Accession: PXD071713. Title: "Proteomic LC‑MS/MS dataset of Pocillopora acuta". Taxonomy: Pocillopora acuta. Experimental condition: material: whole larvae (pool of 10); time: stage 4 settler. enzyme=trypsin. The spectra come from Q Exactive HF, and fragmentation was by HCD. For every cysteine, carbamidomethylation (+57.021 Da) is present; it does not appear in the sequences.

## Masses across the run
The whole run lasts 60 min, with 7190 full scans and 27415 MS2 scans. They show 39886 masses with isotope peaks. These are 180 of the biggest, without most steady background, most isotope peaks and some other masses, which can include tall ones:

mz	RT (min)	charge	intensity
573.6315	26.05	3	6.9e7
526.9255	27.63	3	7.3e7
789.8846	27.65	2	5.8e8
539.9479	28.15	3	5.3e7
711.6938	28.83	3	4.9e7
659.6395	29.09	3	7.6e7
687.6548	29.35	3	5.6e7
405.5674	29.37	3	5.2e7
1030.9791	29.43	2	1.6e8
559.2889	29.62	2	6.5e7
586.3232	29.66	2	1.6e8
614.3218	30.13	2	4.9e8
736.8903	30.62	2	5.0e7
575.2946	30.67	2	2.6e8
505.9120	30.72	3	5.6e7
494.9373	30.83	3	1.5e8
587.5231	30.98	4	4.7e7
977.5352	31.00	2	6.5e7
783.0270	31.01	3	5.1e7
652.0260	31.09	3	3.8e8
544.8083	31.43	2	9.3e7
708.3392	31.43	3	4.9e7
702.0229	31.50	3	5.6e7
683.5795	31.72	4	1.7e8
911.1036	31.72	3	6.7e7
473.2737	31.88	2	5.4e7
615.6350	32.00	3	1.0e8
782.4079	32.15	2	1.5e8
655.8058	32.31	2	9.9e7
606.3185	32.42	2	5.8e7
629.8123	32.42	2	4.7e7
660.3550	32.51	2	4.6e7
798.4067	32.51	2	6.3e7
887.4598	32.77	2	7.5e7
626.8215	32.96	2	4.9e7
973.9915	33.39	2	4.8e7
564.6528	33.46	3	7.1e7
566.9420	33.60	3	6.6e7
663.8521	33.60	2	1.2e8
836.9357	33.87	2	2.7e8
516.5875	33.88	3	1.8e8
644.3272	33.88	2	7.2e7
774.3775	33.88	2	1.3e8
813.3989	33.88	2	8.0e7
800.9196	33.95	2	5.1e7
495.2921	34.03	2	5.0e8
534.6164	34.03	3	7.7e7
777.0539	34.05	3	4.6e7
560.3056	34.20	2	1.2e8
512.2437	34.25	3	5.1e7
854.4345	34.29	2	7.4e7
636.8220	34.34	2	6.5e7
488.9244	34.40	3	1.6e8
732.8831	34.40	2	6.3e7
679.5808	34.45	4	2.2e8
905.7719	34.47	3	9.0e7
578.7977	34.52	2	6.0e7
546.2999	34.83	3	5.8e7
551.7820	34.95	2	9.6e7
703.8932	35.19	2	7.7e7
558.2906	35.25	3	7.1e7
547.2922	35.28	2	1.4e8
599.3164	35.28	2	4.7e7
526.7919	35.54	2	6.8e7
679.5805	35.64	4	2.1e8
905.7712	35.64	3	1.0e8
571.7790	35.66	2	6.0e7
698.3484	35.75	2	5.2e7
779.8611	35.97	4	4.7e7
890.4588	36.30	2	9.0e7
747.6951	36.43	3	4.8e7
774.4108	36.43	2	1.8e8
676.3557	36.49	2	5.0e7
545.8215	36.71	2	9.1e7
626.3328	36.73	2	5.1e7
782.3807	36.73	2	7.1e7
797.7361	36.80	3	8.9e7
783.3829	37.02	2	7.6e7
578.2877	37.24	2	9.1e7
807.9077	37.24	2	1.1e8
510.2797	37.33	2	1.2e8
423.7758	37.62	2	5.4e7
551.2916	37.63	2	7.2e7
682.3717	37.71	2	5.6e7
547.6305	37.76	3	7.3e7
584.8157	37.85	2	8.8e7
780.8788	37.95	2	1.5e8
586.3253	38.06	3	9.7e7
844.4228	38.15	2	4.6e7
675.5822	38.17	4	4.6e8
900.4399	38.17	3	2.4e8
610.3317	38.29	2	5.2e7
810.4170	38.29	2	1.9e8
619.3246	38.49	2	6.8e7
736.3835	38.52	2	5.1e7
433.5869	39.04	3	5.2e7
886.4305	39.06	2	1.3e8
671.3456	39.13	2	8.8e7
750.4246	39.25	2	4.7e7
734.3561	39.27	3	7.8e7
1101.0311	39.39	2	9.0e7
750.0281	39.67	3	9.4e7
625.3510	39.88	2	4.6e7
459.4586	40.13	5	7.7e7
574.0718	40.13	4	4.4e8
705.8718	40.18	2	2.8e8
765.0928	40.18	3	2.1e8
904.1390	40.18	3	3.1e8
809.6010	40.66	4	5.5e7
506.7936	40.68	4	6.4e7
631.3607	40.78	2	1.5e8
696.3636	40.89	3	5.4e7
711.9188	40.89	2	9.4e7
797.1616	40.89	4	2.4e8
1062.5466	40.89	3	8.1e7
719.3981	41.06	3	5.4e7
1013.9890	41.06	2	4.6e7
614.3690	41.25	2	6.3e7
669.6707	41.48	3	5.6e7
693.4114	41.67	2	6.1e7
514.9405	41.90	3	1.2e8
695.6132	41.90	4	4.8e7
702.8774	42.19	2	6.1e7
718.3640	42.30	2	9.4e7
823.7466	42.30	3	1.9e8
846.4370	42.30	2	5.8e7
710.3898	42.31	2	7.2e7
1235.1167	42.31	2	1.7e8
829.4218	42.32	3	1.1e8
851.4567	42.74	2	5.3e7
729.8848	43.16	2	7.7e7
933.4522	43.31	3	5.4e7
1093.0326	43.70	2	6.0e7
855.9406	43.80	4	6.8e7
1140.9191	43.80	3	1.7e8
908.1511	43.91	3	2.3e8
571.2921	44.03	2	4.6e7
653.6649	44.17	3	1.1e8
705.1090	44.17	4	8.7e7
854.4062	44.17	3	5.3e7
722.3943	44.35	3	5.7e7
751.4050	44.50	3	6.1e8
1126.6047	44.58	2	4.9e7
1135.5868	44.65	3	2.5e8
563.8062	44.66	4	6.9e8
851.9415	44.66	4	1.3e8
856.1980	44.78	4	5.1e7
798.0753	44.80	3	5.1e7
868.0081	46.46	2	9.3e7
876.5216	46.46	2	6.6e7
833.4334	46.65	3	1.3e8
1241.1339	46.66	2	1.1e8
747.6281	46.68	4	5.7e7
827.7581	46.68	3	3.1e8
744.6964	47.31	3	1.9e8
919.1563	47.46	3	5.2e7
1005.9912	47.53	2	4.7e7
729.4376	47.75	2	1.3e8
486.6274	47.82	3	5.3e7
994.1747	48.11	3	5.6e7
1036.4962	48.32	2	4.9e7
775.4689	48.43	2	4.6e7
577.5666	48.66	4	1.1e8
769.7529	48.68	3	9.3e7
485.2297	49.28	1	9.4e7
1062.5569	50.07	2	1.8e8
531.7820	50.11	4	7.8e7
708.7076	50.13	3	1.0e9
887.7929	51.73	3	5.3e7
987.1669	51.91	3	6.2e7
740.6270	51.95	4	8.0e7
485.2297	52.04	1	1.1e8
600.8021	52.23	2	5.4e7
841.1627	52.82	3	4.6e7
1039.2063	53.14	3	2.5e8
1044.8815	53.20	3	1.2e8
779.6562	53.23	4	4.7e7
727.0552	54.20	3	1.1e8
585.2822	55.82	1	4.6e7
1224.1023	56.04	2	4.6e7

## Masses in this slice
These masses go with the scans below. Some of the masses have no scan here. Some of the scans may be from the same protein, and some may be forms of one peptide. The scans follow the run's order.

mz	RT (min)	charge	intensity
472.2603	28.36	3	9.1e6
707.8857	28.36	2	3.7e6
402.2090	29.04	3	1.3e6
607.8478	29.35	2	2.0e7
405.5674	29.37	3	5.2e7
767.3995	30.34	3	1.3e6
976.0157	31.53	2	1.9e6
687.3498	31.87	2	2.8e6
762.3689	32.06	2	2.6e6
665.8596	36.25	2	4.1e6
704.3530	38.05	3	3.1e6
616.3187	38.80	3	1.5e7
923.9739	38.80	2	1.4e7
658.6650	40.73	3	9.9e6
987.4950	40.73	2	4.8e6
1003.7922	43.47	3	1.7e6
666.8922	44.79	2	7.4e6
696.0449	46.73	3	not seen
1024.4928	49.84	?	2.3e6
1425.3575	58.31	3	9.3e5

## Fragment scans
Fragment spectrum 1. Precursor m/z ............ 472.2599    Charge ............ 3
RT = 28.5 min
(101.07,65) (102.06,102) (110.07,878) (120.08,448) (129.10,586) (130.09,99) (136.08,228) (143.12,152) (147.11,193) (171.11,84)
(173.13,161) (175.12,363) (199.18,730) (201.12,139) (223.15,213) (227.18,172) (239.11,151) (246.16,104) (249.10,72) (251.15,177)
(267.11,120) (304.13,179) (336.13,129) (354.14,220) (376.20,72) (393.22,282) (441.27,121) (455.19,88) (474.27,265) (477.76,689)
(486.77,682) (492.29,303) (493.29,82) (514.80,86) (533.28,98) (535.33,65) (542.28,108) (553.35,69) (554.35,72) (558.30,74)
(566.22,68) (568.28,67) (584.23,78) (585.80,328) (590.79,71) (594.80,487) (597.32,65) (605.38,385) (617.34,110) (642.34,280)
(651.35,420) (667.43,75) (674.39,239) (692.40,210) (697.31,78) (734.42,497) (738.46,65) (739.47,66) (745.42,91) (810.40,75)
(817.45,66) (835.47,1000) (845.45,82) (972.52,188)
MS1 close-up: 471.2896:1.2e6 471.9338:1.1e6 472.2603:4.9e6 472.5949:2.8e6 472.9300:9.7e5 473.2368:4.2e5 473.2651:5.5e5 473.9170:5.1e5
Peaks accounted for:
| m/z | ion |
|---|---|
| 175.12 | y1 |
| 246.16 | y2 |
| 393.22 | y3 |
| 492.29 | y4 |
| 605.38 | y5 |
| 734.42 | y6 |
| 835.47 | y7 |
| 972.52 | y8 |
| 486.77 | y8(2+) |
| 594.80 | y10(2+) |
| 651.35 | y11(2+) |
| 227.18 | b2 |
| 810.40 | b7 |
| 376.20 | y3-NH3 |
| 817.45 | y7-H2O |
| 477.76 | y8-H2O(2+) |
| 542.28 | y9-H2O(2+) |
| 585.80 | y10-H2O(2+) |
| 642.34 | y11-H2O(2+) |
| 199.18 | a2 |
| 173.13 | LS-CO internal |
| 201.12 | LS internal |
| 239.11 | HT internal |
| 249.10 | EH-H2O internal |
| 267.11 | EH internal |
| 336.13 | SEH-H2O internal |
| 354.14 | SEH internal |
| 455.19 | SEHT internal |
| 102.06 | imm E |
| 110.07 | imm H |
| 120.08 | imm F |
Assignment: ILSEHTEIVFAR, probability 99%

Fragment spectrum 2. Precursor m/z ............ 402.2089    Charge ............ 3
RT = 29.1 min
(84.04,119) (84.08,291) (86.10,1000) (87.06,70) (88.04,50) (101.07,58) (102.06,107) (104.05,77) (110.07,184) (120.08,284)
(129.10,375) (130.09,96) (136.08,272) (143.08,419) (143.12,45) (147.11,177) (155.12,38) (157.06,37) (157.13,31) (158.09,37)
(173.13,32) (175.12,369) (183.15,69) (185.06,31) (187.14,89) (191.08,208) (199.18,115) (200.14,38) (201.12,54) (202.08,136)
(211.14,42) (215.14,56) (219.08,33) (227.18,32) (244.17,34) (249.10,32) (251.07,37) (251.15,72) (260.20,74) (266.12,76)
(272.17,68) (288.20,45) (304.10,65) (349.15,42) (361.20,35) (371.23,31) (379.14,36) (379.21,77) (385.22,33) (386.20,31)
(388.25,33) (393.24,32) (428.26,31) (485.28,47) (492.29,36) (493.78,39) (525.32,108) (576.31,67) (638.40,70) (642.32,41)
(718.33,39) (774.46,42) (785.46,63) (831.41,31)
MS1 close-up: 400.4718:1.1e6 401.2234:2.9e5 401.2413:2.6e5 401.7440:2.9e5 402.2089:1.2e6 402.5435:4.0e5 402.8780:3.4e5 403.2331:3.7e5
Peaks accounted for:
| m/z | ion |
|---|---|
| 147.11 | y1 |
| 260.20 | y2 |
| 388.25 | y3 |
| 525.32 | y4 |
| 638.40 | y5 |
| 785.46 | y6 |
| 393.24 | y6(2+) |
| 493.78 | y8(2+) |
| 219.08 | b2 |
| 129.10 | y1-H2O |
| 130.09 | y1-NH3 |
| 371.23 | y3-NH3 |
| 191.08 | a2 |
| 349.15 | SNF internal |
| 379.21 | LHQ internal |
| 492.29 | LHQL internal |
| 84.04 | imm Q-NH3 |
| 84.08 | imm K-NH3 |
| 86.10 | imm L/I |
| 87.06 | imm N |
| 101.07 | imm Q |
| 104.05 | imm M |
| 110.07 | imm H |
| 120.08 | imm F |
Assignment: SMSNFLHQLK, probability 99%

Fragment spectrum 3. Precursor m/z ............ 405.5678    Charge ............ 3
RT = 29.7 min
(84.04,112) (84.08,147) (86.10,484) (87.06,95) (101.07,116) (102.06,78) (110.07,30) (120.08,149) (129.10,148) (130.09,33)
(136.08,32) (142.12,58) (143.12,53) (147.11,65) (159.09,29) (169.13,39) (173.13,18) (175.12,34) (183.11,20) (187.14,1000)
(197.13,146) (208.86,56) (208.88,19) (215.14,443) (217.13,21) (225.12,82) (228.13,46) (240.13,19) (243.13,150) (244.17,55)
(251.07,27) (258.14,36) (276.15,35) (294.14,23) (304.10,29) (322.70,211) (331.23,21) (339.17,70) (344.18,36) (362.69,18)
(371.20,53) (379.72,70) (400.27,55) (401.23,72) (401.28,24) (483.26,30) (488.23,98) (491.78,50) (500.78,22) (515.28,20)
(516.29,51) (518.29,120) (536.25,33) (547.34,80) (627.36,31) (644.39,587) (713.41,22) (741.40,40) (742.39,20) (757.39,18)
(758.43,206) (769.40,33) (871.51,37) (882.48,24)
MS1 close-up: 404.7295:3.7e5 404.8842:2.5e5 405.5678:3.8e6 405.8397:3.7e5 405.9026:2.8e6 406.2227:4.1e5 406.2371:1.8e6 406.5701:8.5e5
Peaks accounted for:
| m/z | ion |
|---|---|
| 175.12 | y1 |
| 758.43 | y6 |
| 379.72 | y6(2+) |
| 871.51 | y7 |
| 500.78 | y8(2+) |
| 215.14 | b2 |
| 344.18 | b3 |
| 371.20 | y6-NH3(2+) |
| 491.78 | y8-H2O(2+) |
| 197.13 | b2-H2O |
| 187.14 | a2 |
| 225.12 | LE-H2O internal |
| 228.13 | VQ internal |
| 243.13 | LE internal |
| 84.04 | imm E-H2O |
| 86.10 | imm L/I |
| 101.07 | imm Q |
| 102.06 | imm E |
| 159.09 | imm W |
Assignment: TLELGVQWLR, probability 98%

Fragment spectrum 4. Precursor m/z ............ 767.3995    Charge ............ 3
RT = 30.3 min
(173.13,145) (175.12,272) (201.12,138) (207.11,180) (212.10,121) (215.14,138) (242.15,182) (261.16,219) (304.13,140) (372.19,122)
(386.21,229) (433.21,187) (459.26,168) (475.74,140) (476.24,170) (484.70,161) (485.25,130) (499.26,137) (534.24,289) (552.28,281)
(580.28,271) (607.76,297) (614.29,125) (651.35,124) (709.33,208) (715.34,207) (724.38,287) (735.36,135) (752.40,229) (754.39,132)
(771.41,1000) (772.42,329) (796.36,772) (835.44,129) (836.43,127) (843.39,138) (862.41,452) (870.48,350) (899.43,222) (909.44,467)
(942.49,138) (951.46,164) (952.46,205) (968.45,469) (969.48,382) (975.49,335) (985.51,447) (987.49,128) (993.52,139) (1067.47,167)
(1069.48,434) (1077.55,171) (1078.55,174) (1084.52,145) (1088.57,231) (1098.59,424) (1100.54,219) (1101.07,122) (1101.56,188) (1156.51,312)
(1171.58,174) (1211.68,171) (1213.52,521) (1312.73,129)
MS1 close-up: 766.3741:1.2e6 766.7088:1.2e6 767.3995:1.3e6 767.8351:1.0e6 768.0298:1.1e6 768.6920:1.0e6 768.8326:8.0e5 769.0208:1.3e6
Peaks accounted for:
| m/z | ion |
|---|---|
| 175.12 | y1 |
| 771.41 | y6 |
| 386.21 | y6(2+) |
| 870.48 | y7 |
| 985.51 | y8 |
| 1098.59 | y9 |
| 1211.68 | y10 |
| 1312.73 | y11 |
| 942.49 | y16(2+) |
| 1100.54 | y20(2+) |
| 987.49 | b10 |
| 754.39 | y6-NH3 |
| 969.48 | b10-H2O |
Assignment: VGGTTSDIQQTILDVPENQKR picked at isotope +1, probability 85%

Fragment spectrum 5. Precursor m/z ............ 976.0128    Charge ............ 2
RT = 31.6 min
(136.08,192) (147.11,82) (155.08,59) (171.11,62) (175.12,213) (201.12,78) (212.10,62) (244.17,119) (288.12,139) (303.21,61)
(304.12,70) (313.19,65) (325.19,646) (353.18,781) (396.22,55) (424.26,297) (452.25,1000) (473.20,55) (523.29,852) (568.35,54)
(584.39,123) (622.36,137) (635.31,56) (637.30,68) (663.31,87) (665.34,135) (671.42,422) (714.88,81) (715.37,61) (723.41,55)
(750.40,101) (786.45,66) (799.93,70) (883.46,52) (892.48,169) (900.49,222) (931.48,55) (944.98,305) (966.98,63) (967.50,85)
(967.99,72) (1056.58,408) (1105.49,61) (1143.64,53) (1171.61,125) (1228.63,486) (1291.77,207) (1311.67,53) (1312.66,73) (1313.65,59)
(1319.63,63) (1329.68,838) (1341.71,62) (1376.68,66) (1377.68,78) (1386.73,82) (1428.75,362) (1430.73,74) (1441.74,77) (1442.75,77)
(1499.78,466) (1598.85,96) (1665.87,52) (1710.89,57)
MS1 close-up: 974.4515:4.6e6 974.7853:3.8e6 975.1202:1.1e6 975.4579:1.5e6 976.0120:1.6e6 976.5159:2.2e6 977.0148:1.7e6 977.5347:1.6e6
Peaks accounted for:
| m/z | ion |
|---|---|
| 175.12 | y1 |
| 303.21 | y2 |
| 584.39 | y5 |
| 671.42 | y6 |
| 786.45 | y7 |
| 900.49 | y8 |
| 1056.58 | y10 |
| 1171.61 | y11 |
| 1228.63 | y12 |
| 1329.68 | y13 |
| 665.34 | y13(2+) |
| 1428.75 | y14 |
| 1499.78 | y15 |
| 750.40 | y15(2+) |
| 1598.85 | y16 |
| 799.93 | y16(2+) |
| 353.18 | b4 |
| 452.25 | b5 |
| 523.29 | b6 |
| 622.36 | b7 |
| 883.46 | y8-NH3 |
| 1311.67 | y13-H2O |
| 212.10 | a3 |
| 325.19 | a4 |
| 424.26 | a5 |
| 967.50 | p-NH3(2+) |
| 171.11 | VA internal |
| 201.12 | VT internal |
Assignment: [Gln->pyro-Glu]-QGAIVAVTGDGVNDSPALKR, probability 99%

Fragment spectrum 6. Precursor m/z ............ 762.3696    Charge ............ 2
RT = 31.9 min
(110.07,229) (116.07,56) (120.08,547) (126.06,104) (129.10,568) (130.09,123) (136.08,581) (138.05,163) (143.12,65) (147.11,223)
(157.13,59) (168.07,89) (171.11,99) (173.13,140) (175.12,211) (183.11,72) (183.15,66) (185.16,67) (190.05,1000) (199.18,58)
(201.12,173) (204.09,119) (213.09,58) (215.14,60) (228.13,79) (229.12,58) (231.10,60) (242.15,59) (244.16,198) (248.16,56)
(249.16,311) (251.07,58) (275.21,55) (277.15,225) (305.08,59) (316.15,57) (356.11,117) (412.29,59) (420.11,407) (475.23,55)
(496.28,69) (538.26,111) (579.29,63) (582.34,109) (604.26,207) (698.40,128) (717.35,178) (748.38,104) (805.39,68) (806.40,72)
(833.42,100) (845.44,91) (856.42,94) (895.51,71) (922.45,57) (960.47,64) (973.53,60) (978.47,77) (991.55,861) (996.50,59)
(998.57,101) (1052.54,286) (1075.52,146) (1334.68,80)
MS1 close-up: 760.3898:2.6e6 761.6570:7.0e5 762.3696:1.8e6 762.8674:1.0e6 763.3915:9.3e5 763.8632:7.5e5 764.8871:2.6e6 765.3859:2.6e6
Peaks accounted for:
| m/z | ion |
|---|---|
| 147.11 | y1 |
| 275.21 | y2 |
| 991.55 | y8 |
| 496.28 | y8(2+) |
| 1334.68 | y11 |
| 190.05 | b1 |
| 305.08 | b2 |
| 420.11 | b3 |
| 129.10 | y1-H2O |
| 130.09 | y1-NH3 |
| 973.53 | y8-H2O |
| 356.11 | b3-CH4SO |
| 604.26 | PTFEE internal |
| 717.35 | PTFEEI internal |
| 120.08 | imm F |
Assignment: [Acetyl]-M[Oxidation]DDIPTFEEIKK, probability 99%

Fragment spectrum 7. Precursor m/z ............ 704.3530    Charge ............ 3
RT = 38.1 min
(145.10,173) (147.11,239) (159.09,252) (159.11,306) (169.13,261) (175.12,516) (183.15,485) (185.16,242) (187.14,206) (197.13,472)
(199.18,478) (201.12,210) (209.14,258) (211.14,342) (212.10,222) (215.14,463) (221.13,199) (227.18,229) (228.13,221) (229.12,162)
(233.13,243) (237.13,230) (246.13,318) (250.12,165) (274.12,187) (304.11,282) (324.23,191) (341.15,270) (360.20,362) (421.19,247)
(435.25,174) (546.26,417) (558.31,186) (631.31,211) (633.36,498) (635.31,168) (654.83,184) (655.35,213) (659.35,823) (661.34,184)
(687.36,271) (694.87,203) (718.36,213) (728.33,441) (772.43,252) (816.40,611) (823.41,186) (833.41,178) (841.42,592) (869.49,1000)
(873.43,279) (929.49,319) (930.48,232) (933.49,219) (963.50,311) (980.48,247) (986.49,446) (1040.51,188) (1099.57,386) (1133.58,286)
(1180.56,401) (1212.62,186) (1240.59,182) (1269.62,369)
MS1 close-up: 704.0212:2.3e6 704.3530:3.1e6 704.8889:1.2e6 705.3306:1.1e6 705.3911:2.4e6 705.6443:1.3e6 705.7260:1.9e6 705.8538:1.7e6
Peaks accounted for:
| m/z | ion |
|---|---|
| 175.12 | y1 |
| 558.31 | y4 |
| 687.36 | y5 |
| 816.40 | y6 |
| 929.49 | y7 |
| 1269.62 | y10 |
| 635.31 | y10(2+) |
| 237.13 | b2 |
| 728.33 | b6 |
| 841.42 | b7 |
| 1040.51 | y8-H2O |
| 823.41 | b7-H2O |
| 209.14 | a2 |
| 341.15 | PNE internal |
Assignment: HVVNYDLPNEIEEFVHR picked at isotope +1, probability 99%

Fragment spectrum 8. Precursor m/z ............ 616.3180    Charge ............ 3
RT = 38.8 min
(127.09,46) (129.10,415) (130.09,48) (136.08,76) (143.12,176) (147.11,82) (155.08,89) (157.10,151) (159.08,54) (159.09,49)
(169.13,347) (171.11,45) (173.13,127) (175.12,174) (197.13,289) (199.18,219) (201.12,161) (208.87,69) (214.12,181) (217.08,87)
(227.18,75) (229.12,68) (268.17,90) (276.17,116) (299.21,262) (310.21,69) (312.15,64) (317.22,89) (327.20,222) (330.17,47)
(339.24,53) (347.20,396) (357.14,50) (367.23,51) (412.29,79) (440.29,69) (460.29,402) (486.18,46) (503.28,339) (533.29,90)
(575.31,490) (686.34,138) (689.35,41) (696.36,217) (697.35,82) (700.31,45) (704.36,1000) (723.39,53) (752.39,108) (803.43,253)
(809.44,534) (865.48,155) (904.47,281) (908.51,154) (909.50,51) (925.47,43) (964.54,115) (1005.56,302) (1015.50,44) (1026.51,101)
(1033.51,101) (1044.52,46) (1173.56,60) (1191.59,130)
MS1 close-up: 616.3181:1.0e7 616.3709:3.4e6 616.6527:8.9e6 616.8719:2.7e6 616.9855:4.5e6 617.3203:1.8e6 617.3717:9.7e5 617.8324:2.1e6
Peaks accounted for:
| m/z | ion |
|---|---|
| 175.12 | y1 |
| 276.17 | y2 |
| 347.20 | y3 |
| 460.29 | y4 |
| 575.31 | y5 |
| 704.36 | y6 |
| 803.43 | y7 |
| 904.47 | y8 |
| 1033.51 | y9 |
| 1191.59 | y11 |
| 157.10 | b2 |
| 214.12 | b3 |
| 327.20 | b4 |
| 440.29 | b5 |
| 1044.52 | b11 |
| 330.17 | y3-NH3 |
| 686.34 | y6-H2O |
| 1015.50 | y9-H2O |
| 925.47 | b10-H2O |
| 1026.51 | b11-H2O |
| 129.10 | a2 |
| 299.21 | a4 |
| 412.29 | a5 |
| 143.12 | GI-CO internal |
| 159.08 | GT internal |
| 171.11 | GI internal |
| 173.13 | IS-CO internal |
| 201.12 | IS internal |
| 217.08 | SE internal |
| 229.12 | VE internal |
Assignment: GVGIISEGTETVEDIATR, probability 99%
Likely interfering peptide: LLPVLYTDGLK, charge 2, m/z 616.37; its peaks: y1 147.11, b2 227.18, y3 317.22, y5 533.29, y6 696.36, y7 809.44, y8 908.51, y9 1005.56

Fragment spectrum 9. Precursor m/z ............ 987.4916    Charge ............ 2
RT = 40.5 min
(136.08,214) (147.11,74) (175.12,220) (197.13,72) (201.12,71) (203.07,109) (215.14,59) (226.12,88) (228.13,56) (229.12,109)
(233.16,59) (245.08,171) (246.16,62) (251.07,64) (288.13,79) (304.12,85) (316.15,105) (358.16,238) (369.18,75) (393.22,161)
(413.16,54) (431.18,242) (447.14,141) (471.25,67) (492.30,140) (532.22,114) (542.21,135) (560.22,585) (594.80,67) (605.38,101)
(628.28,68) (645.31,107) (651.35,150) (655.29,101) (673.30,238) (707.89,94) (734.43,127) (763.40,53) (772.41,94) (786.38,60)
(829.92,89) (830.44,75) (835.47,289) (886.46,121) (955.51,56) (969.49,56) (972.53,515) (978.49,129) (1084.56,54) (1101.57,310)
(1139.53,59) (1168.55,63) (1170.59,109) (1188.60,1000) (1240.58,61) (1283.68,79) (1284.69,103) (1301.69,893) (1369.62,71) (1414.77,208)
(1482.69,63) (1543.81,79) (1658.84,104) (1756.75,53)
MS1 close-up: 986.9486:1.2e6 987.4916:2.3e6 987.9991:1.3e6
Compared with scan 1, the neutral mass is about 559.21 Da heavier. Shared peaks include that scan's y3, y4, y5, y6, y7, y8, y10(2+) and y11(2+). Moved by the same mass: scan 1's b2 to 786.38 (b7 here), b7 to 1369.62 (b12 here).
Peaks accounted for:
| m/z | ion |
|---|---|
| 175.12 | y1 |
| 246.16 | y2 |
| 393.22 | y3 |
| 492.30 | y4 |
| 605.38 | y5 |
| 734.43 | y6 |
| 835.47 | y7 |
| 972.53 | y8 |
| 1101.57 | y9 |
| 1188.60 | y10 |
| 594.80 | y10(2+) |
| 1301.69 | y11 |
| 651.35 | y11(2+) |
| 1414.77 | y12 |
| 707.89 | y12(2+) |
| 1543.81 | y13 |
| 772.41 | y13(2+) |
| 1658.84 | y14 |
| 829.92 | y14(2+) |
| 886.46 | y15(2+) |
| 203.07 | b2 |
| 316.15 | b3 |
| 431.18 | b4 |
| 560.22 | b5 |
| 673.30 | b6 |
| 786.38 | b7 |
| 1139.53 | b10 |
| 1240.58 | b11 |
| 1369.62 | b12 |
| 1482.69 | b13 |
| 955.51 | y8-NH3 |
| 1084.56 | y9-NH3 |
| 1170.59 | y10-H2O |
| 1283.68 | y11-H2O |
| 763.40 | y13-H2O(2+) |
| 413.16 | b4-H2O |
| 542.21 | b5-H2O |
| 655.29 | b6-H2O |
| 532.22 | a5 |
| 645.31 | a6 |
| 978.49 | p-H2O(2+) |
| 201.12 | LS internal |
| 229.12 | DI internal |
| 245.08 | DE internal |
| 358.16 | IDE internal |
| 471.25 | IDEI internal |
| 1284.69 | y11-H2O isotope |
Assignment: SDIDEILSEHTEIVFAR, probability 99%

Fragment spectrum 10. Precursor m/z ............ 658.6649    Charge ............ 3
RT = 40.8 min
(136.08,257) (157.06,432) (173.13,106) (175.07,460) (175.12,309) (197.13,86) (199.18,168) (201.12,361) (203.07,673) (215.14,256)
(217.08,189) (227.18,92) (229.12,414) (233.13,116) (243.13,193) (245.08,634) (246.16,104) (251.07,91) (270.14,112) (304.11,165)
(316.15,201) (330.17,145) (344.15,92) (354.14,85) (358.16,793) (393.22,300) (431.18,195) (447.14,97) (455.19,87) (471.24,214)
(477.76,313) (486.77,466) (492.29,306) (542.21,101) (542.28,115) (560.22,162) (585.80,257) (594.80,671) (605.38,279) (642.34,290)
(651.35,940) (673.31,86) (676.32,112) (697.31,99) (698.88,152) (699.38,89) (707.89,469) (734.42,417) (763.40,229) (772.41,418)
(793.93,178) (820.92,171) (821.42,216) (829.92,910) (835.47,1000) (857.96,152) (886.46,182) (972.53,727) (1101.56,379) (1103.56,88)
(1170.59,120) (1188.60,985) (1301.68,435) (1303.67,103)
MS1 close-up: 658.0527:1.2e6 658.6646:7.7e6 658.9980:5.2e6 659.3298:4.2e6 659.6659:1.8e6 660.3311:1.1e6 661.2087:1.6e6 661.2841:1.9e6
The same neutral mass as scan 9, in a different charge state and at about the same time. Recurring here: scan 9's y10, y10(2+), y11, y11(2+), y12(2+), y13(2+), y14(2+) and y15(2+).
Peaks accounted for:
| m/z | ion |
|---|---|
| 175.12 | y1 |
| 246.16 | y2 |
| 393.22 | y3 |
| 492.29 | y4 |
| 605.38 | y5 |
| 734.42 | y6 |
| 835.47 | y7 |
| 972.53 | y8 |
| 486.77 | y8(2+) |
| 1101.56 | y9 |
| 1188.60 | y10 |
| 594.80 | y10(2+) |
| 1301.68 | y11 |
| 651.35 | y11(2+) |
| 707.89 | y12(2+) |
| 772.41 | y13(2+) |
| 829.92 | y14(2+) |
| 886.46 | y15(2+) |
| 203.07 | b2 |
| 316.15 | b3 |
| 431.18 | b4 |
| 560.22 | b5 |
| 673.31 | b6 |
| 477.76 | y8-H2O(2+) |
| 542.28 | y9-H2O(2+) |
| 1170.59 | y10-H2O |
| 585.80 | y10-H2O(2+) |
| 642.34 | y11-H2O(2+) |
| 698.88 | y12-H2O(2+) |
| 699.38 | y12-NH3(2+) |
| 763.40 | y13-H2O(2+) |
| 820.92 | y14-H2O(2+) |
| 821.42 | y14-NH3(2+) |
| 542.21 | b5-H2O |
| 175.07 | a2 |
| 173.13 | LS-CO internal |
| 199.18 | IL-CO internal |
| 201.12 | LS internal |
| 215.14 | EI-CO internal |
| 217.08 | SE internal |
| 227.18 | IL internal |
| 229.12 | DI internal |
| 243.13 | EI internal |
| 245.08 | DE internal |
| 330.17 | LSE internal |
| 344.15 | DID internal |
| 354.14 | SEH internal |
| 358.16 | IDE internal |
| 455.19 | SEHT internal |
| 471.24 | IDEI internal |
Assignment: SDIDEILSEHTEIVFAR, probability 99%

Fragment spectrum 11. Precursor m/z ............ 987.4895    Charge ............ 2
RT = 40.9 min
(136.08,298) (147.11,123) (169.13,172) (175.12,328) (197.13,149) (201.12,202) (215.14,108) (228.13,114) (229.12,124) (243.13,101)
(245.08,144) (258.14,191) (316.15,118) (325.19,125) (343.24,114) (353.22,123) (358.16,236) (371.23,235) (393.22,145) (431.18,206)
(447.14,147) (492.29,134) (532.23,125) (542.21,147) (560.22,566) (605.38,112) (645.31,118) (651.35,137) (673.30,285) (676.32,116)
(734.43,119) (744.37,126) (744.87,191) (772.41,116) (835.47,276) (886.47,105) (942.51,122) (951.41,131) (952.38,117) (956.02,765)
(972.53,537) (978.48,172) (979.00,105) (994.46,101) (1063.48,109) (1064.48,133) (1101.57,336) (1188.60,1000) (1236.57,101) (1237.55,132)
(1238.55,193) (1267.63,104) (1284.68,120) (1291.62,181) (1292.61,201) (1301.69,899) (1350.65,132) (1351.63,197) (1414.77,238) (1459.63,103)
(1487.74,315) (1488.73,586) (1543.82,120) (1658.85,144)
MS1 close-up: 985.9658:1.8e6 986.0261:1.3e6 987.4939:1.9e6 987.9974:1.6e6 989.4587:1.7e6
Same precursor as scan 9 and at about the same time. Recurring here: that scan's y10, y11, y11(2+), y12, y13, y13(2+), y14 and y15(2+).
Peaks accounted for:
| m/z | ion |
|---|---|
| 175.12 | y1 |
| 393.22 | y3 |
| 492.29 | y4 |
| 605.38 | y5 |
| 734.43 | y6 |
| 835.47 | y7 |
| 972.53 | y8 |
| 1101.57 | y9 |
| 1188.60 | y10 |
| 1301.69 | y11 |
| 651.35 | y11(2+) |
| 1414.77 | y12 |
| 1543.82 | y13 |
| 772.41 | y13(2+) |
| 1658.85 | y14 |
| 886.47 | y15(2+) |
| 316.15 | b3 |
| 431.18 | b4 |
| 560.22 | b5 |
| 673.30 | b6 |
| 542.21 | b5-H2O |
| 532.23 | a5 |
| 645.31 | a6 |
| 978.48 | p-H2O(2+) |
| 201.12 | LS internal |
| 215.14 | EI-CO internal |
| 229.12 | DI internal |
| 243.13 | EI internal |
| 245.08 | DE internal |
| 358.16 | IDE internal |
Assignment: SDIDEILSEHTEIVFAR, probability 99%

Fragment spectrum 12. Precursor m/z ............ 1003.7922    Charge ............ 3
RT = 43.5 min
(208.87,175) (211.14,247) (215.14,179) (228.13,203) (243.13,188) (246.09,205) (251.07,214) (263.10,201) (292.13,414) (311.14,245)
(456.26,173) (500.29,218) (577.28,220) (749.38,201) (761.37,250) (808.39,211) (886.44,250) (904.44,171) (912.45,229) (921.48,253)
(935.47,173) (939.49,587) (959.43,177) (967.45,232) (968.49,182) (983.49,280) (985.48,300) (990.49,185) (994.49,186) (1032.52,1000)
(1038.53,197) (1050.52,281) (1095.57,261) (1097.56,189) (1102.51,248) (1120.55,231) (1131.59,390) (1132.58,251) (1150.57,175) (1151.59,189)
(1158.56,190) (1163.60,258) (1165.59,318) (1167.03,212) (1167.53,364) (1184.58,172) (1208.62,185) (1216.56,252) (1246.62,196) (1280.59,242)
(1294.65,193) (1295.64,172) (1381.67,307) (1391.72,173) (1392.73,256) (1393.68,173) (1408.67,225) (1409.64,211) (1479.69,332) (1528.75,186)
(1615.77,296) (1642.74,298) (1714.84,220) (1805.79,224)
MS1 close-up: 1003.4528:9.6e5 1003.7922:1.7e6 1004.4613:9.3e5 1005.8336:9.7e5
Peaks accounted for:
| m/z | ion |
|---|---|
| 749.38 | y6 |
| 912.45 | y7 |
| 983.49 | y8 |
| 1120.55 | y9 |
| 1280.59 | y10 |
| 1479.69 | y12 |
| 1642.74 | y13 |
| 1805.79 | y14 |
| 1102.51 | y18(2+) |
| 1167.03 | y19(2+) |
| 1216.56 | y20(2+) |
| 577.28 | b5 |
| 1167.53 | y19(2+) isotope |
Assignment: ALMNFVEAQAQYYAQCHAYMTELQK picked at isotope +1, probability 85%; ALMN[Deamidated]FVEAQAQYYAQCHAYMTELQK, probability 5%
The extra dalton could be deamidation or an isotope peak.

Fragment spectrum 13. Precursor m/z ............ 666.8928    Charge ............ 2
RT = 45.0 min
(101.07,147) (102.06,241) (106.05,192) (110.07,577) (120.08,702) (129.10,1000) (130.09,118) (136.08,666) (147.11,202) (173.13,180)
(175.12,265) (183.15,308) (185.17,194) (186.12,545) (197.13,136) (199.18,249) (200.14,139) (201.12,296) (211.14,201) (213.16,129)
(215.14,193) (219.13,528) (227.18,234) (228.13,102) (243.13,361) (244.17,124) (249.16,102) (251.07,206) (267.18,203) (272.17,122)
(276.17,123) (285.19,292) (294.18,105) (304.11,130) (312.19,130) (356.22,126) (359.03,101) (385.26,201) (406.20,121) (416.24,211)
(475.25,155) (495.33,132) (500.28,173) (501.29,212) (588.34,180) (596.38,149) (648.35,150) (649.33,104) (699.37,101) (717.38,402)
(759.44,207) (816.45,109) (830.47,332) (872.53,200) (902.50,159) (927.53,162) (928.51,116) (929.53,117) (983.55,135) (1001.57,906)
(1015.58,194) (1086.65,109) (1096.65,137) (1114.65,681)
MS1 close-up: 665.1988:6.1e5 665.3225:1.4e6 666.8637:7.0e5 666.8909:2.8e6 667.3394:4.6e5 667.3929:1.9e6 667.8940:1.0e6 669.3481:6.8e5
Peaks accounted for:
| m/z | ion |
|---|---|
| 106.05 | y1 |
| 219.13 | y2 |
| 186.12 | b2 |
| 285.19 | b3 |
| 495.33 | b5 |
| 596.38 | b6 |
| 759.44 | b7 |
| 872.53 | b8 |
| 1001.57 | b9 |
| 501.29 | b9(2+) |
| 1114.65 | b10 |
| 201.12 | y2-H2O |
| 267.18 | b3-H2O |
| 983.55 | b9-H2O |
| 1096.65 | b10-H2O |
| 1086.65 | a10 |
| 294.18 | PLT-H2O internal |
| 312.19 | PLT internal |
| 356.22 | LEL internal |
| 406.20 | YLE internal |
| 475.25 | PLTY internal |
| 588.34 | PLTYL internal |
| 717.38 | PLTYLE internal |
| 102.06 | imm E |
| 136.08 | imm Y |
Assignment: GKVPLTYLELLS, probability 99%

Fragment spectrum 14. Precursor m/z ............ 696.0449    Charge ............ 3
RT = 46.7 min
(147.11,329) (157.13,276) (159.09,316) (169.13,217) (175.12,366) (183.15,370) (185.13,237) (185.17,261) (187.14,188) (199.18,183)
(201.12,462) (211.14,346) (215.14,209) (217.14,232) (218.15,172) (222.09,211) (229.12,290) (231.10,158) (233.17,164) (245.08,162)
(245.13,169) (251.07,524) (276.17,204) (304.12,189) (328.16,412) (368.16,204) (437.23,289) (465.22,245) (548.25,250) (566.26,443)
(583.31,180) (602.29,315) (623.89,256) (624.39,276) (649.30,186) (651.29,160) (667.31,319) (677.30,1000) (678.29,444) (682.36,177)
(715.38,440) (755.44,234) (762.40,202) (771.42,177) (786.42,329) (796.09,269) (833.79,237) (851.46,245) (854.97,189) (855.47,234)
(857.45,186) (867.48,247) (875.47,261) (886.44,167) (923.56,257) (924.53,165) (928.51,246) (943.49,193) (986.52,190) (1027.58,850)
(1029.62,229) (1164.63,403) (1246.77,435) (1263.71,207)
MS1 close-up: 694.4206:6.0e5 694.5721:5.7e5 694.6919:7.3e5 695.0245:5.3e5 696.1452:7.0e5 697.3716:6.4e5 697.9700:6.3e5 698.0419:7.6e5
Peaks accounted for:
| m/z | ion |
|---|---|
| 175.12 | y1 |
| 1027.58 | y9 |
| 1164.63 | y10 |
| 1263.71 | y11 |
| 854.97 | y15(2+) |
| 928.51 | y16(2+) |
| 229.12 | b2 |
| 855.47 | b15(2+) |
| 201.12 | a2 |
Assignment: LDFGFQIVHPEILISEAR picked at isotope +2, probability 80%

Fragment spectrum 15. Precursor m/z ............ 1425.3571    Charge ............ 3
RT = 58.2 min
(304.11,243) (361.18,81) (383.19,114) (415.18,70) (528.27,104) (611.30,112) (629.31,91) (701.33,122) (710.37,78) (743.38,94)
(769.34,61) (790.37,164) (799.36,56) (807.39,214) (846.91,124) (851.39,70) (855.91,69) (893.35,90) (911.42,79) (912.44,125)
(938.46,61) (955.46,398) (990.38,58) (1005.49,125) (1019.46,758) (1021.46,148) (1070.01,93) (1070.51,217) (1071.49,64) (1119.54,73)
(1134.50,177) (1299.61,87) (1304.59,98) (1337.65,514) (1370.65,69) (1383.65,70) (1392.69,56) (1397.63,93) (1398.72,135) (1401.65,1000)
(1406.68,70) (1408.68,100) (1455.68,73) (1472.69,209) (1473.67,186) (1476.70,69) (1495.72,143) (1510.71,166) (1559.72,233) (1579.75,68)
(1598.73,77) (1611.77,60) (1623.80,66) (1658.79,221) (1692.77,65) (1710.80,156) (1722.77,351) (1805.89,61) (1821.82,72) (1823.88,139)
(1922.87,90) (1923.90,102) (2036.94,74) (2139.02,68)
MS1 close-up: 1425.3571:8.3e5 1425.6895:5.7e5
Peaks accounted for:
| m/z | ion |
|---|---|
| 361.18 | y3 |
| 807.39 | y6 |
| 1019.46 | y8 |
| 1134.50 | y9 |
| 1304.59 | y11 |
| 1401.65 | y12 |
| 701.33 | y12(2+) |
| 1472.69 | y13 |
| 1559.72 | y14 |
| 1722.77 | y15 |
| 1821.82 | y16 |
| 1922.87 | y17 |
| 769.34 | b6 |
| 911.42 | b8 |
| 1397.63 | b12 |
| 1510.71 | b13 |
| 799.36 | b14(2+) |
| 1710.80 | b15 |
| 855.91 | b15(2+) |
| 1823.88 | b16 |
| 912.44 | b16(2+) |
| 1005.49 | b18(2+) |
| 2139.02 | b19 |
| 1070.01 | b19(2+) |
| 1119.54 | b20(2+) |
| 743.38 | y6-CH4SO |
| 790.37 | y6-NH3 |
| 955.46 | y8-CH4SO |
| 1337.65 | y12-CH4SO |
| 1383.65 | y12-H2O |
| 1408.68 | y13-CH4SO |
| 1455.68 | y13-NH3 |
| 1495.72 | y14-CH4SO |
| 1658.79 | y15-CH4SO |
| 1579.75 | b14-H2O |
| 846.91 | b15-H2O(2+) |
| 1805.89 | b16-H2O |
| 1392.69 | b25-NH3(2+) |
| 1476.70 | b27-NH3(2+) |
| 383.19 | PGLD internal |
| 415.18 | ADEV internal |
| 1070.51 | b19(2+) isotope |
Assignment: VLYDYDAADKNELSLLADEVITVYSAPGLDPDWM[Oxidation]IGER picked at isotope +1, probability 85%; VLYDYDAADKNELSLLADEVITVYSAPGLDPDW[Oxidation]MIGER picked at isotope +1, probability 10%
Same sequence; the site is what is uncertain.

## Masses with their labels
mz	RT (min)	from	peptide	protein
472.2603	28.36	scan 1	ILSEHTEIVFAR	Sodium/potassium-transporting ATPase subunit alpha (A0AAU9XMG9)
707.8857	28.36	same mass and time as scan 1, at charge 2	ILSEHTEIVFAR	Sodium/potassium-transporting ATPase subunit alpha (A0AAU9XMG9)
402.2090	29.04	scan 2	SMSNFLHQLK	Uncharacterized protein (A0A3M6U0L4)
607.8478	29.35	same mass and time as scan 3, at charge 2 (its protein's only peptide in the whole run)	TLELGVQWLR	Enoyl reductase (ER) domain-containing protein (A0A3M6V5L2) (rests on one peptide)
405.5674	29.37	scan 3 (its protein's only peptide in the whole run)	TLELGVQWLR	Enoyl reductase (ER) domain-containing protein (A0A3M6V5L2) (rests on one peptide)
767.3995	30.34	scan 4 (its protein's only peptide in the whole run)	VGGTTSDIQQTILDVPENQKR picked at isotope +1	RNA helicase (A0A3M6UXQ2) (rests on one peptide)
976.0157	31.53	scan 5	[Gln->pyro-Glu]-QGAIVAVTGDGVNDSPALKR	Sodium/potassium-transporting ATPase subunit alpha (A0AAU9XMG9)
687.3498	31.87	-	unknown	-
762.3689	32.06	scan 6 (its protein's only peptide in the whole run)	[Acetyl]-M[Oxidation]DDIPTFEEIKK	SAP domain-containing protein (A0A3M6TYX8) (rests on one peptide)
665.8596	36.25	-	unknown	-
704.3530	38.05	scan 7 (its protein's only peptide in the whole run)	HVVNYDLPNEIEEFVHR picked at isotope +1	RNA helicase (A0A3M6UXQ2) (rests on one peptide)
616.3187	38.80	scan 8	GVGIISEGTETVEDIATR	Sodium/potassium-transporting ATPase subunit alpha (A0AAU9XMG9)
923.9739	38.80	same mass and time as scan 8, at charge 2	GVGIISEGTETVEDIATR	Sodium/potassium-transporting ATPase subunit alpha (A0AAU9XMG9)
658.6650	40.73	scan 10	SDIDEILSEHTEIVFAR	Sodium/potassium-transporting ATPase subunit alpha (A0AAU9XMG9)
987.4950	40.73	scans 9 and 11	SDIDEILSEHTEIVFAR	Sodium/potassium-transporting ATPase subunit alpha (A0AAU9XMG9)
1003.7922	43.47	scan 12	ALMNFVEAQAQYYAQCHAYMTELQK picked at isotope +1	Uncharacterized protein (A0A3M6U0L4)
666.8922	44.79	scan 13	GKVPLTYLELLS	Uncharacterized protein (A0A3M6U0L4)
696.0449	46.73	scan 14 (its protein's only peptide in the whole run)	LDFGFQIVHPEILISEAR picked at isotope +2 (uncertain)	Enoyl reductase (ER) domain-containing protein (A0A3M6V5L2), if the peptide is right (rests on one peptide)
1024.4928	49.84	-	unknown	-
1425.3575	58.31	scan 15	VLYDYDAADKNELSLLADEVITVYSAPGLDPDWM[Oxidation]IGER picked at isotope +1 (site uncertain)	Uncharacterized protein (A0A3M6U0L4)

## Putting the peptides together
- Scans 1, 5, 8, 9, 10 and 11: 4 peptides of Sodium/potassium-transporting ATPase subunit alpha (PMEA_00024700, A0AAU9XMG9, Pocillopora meandrina). These scans cover residues 659-676, 705-721 and 737-756 of its 1045 residues.
- Scans 2, 12, 13 and 15: 4 peptides of Uncharacterized protein (pdam_00022817, A0A3M6U0L4, Pocillopora damicornis). These scans cover residues 160-169, 262-286, 330-367 and 372-383 of its 383 residues.
- Scans 4 and 7: 2 peptides of RNA helicase (pdam_00012517, A0A3M6UXQ2, Pocillopora damicornis). These scans cover residues 190-210 and 293-309 of its 420 residues.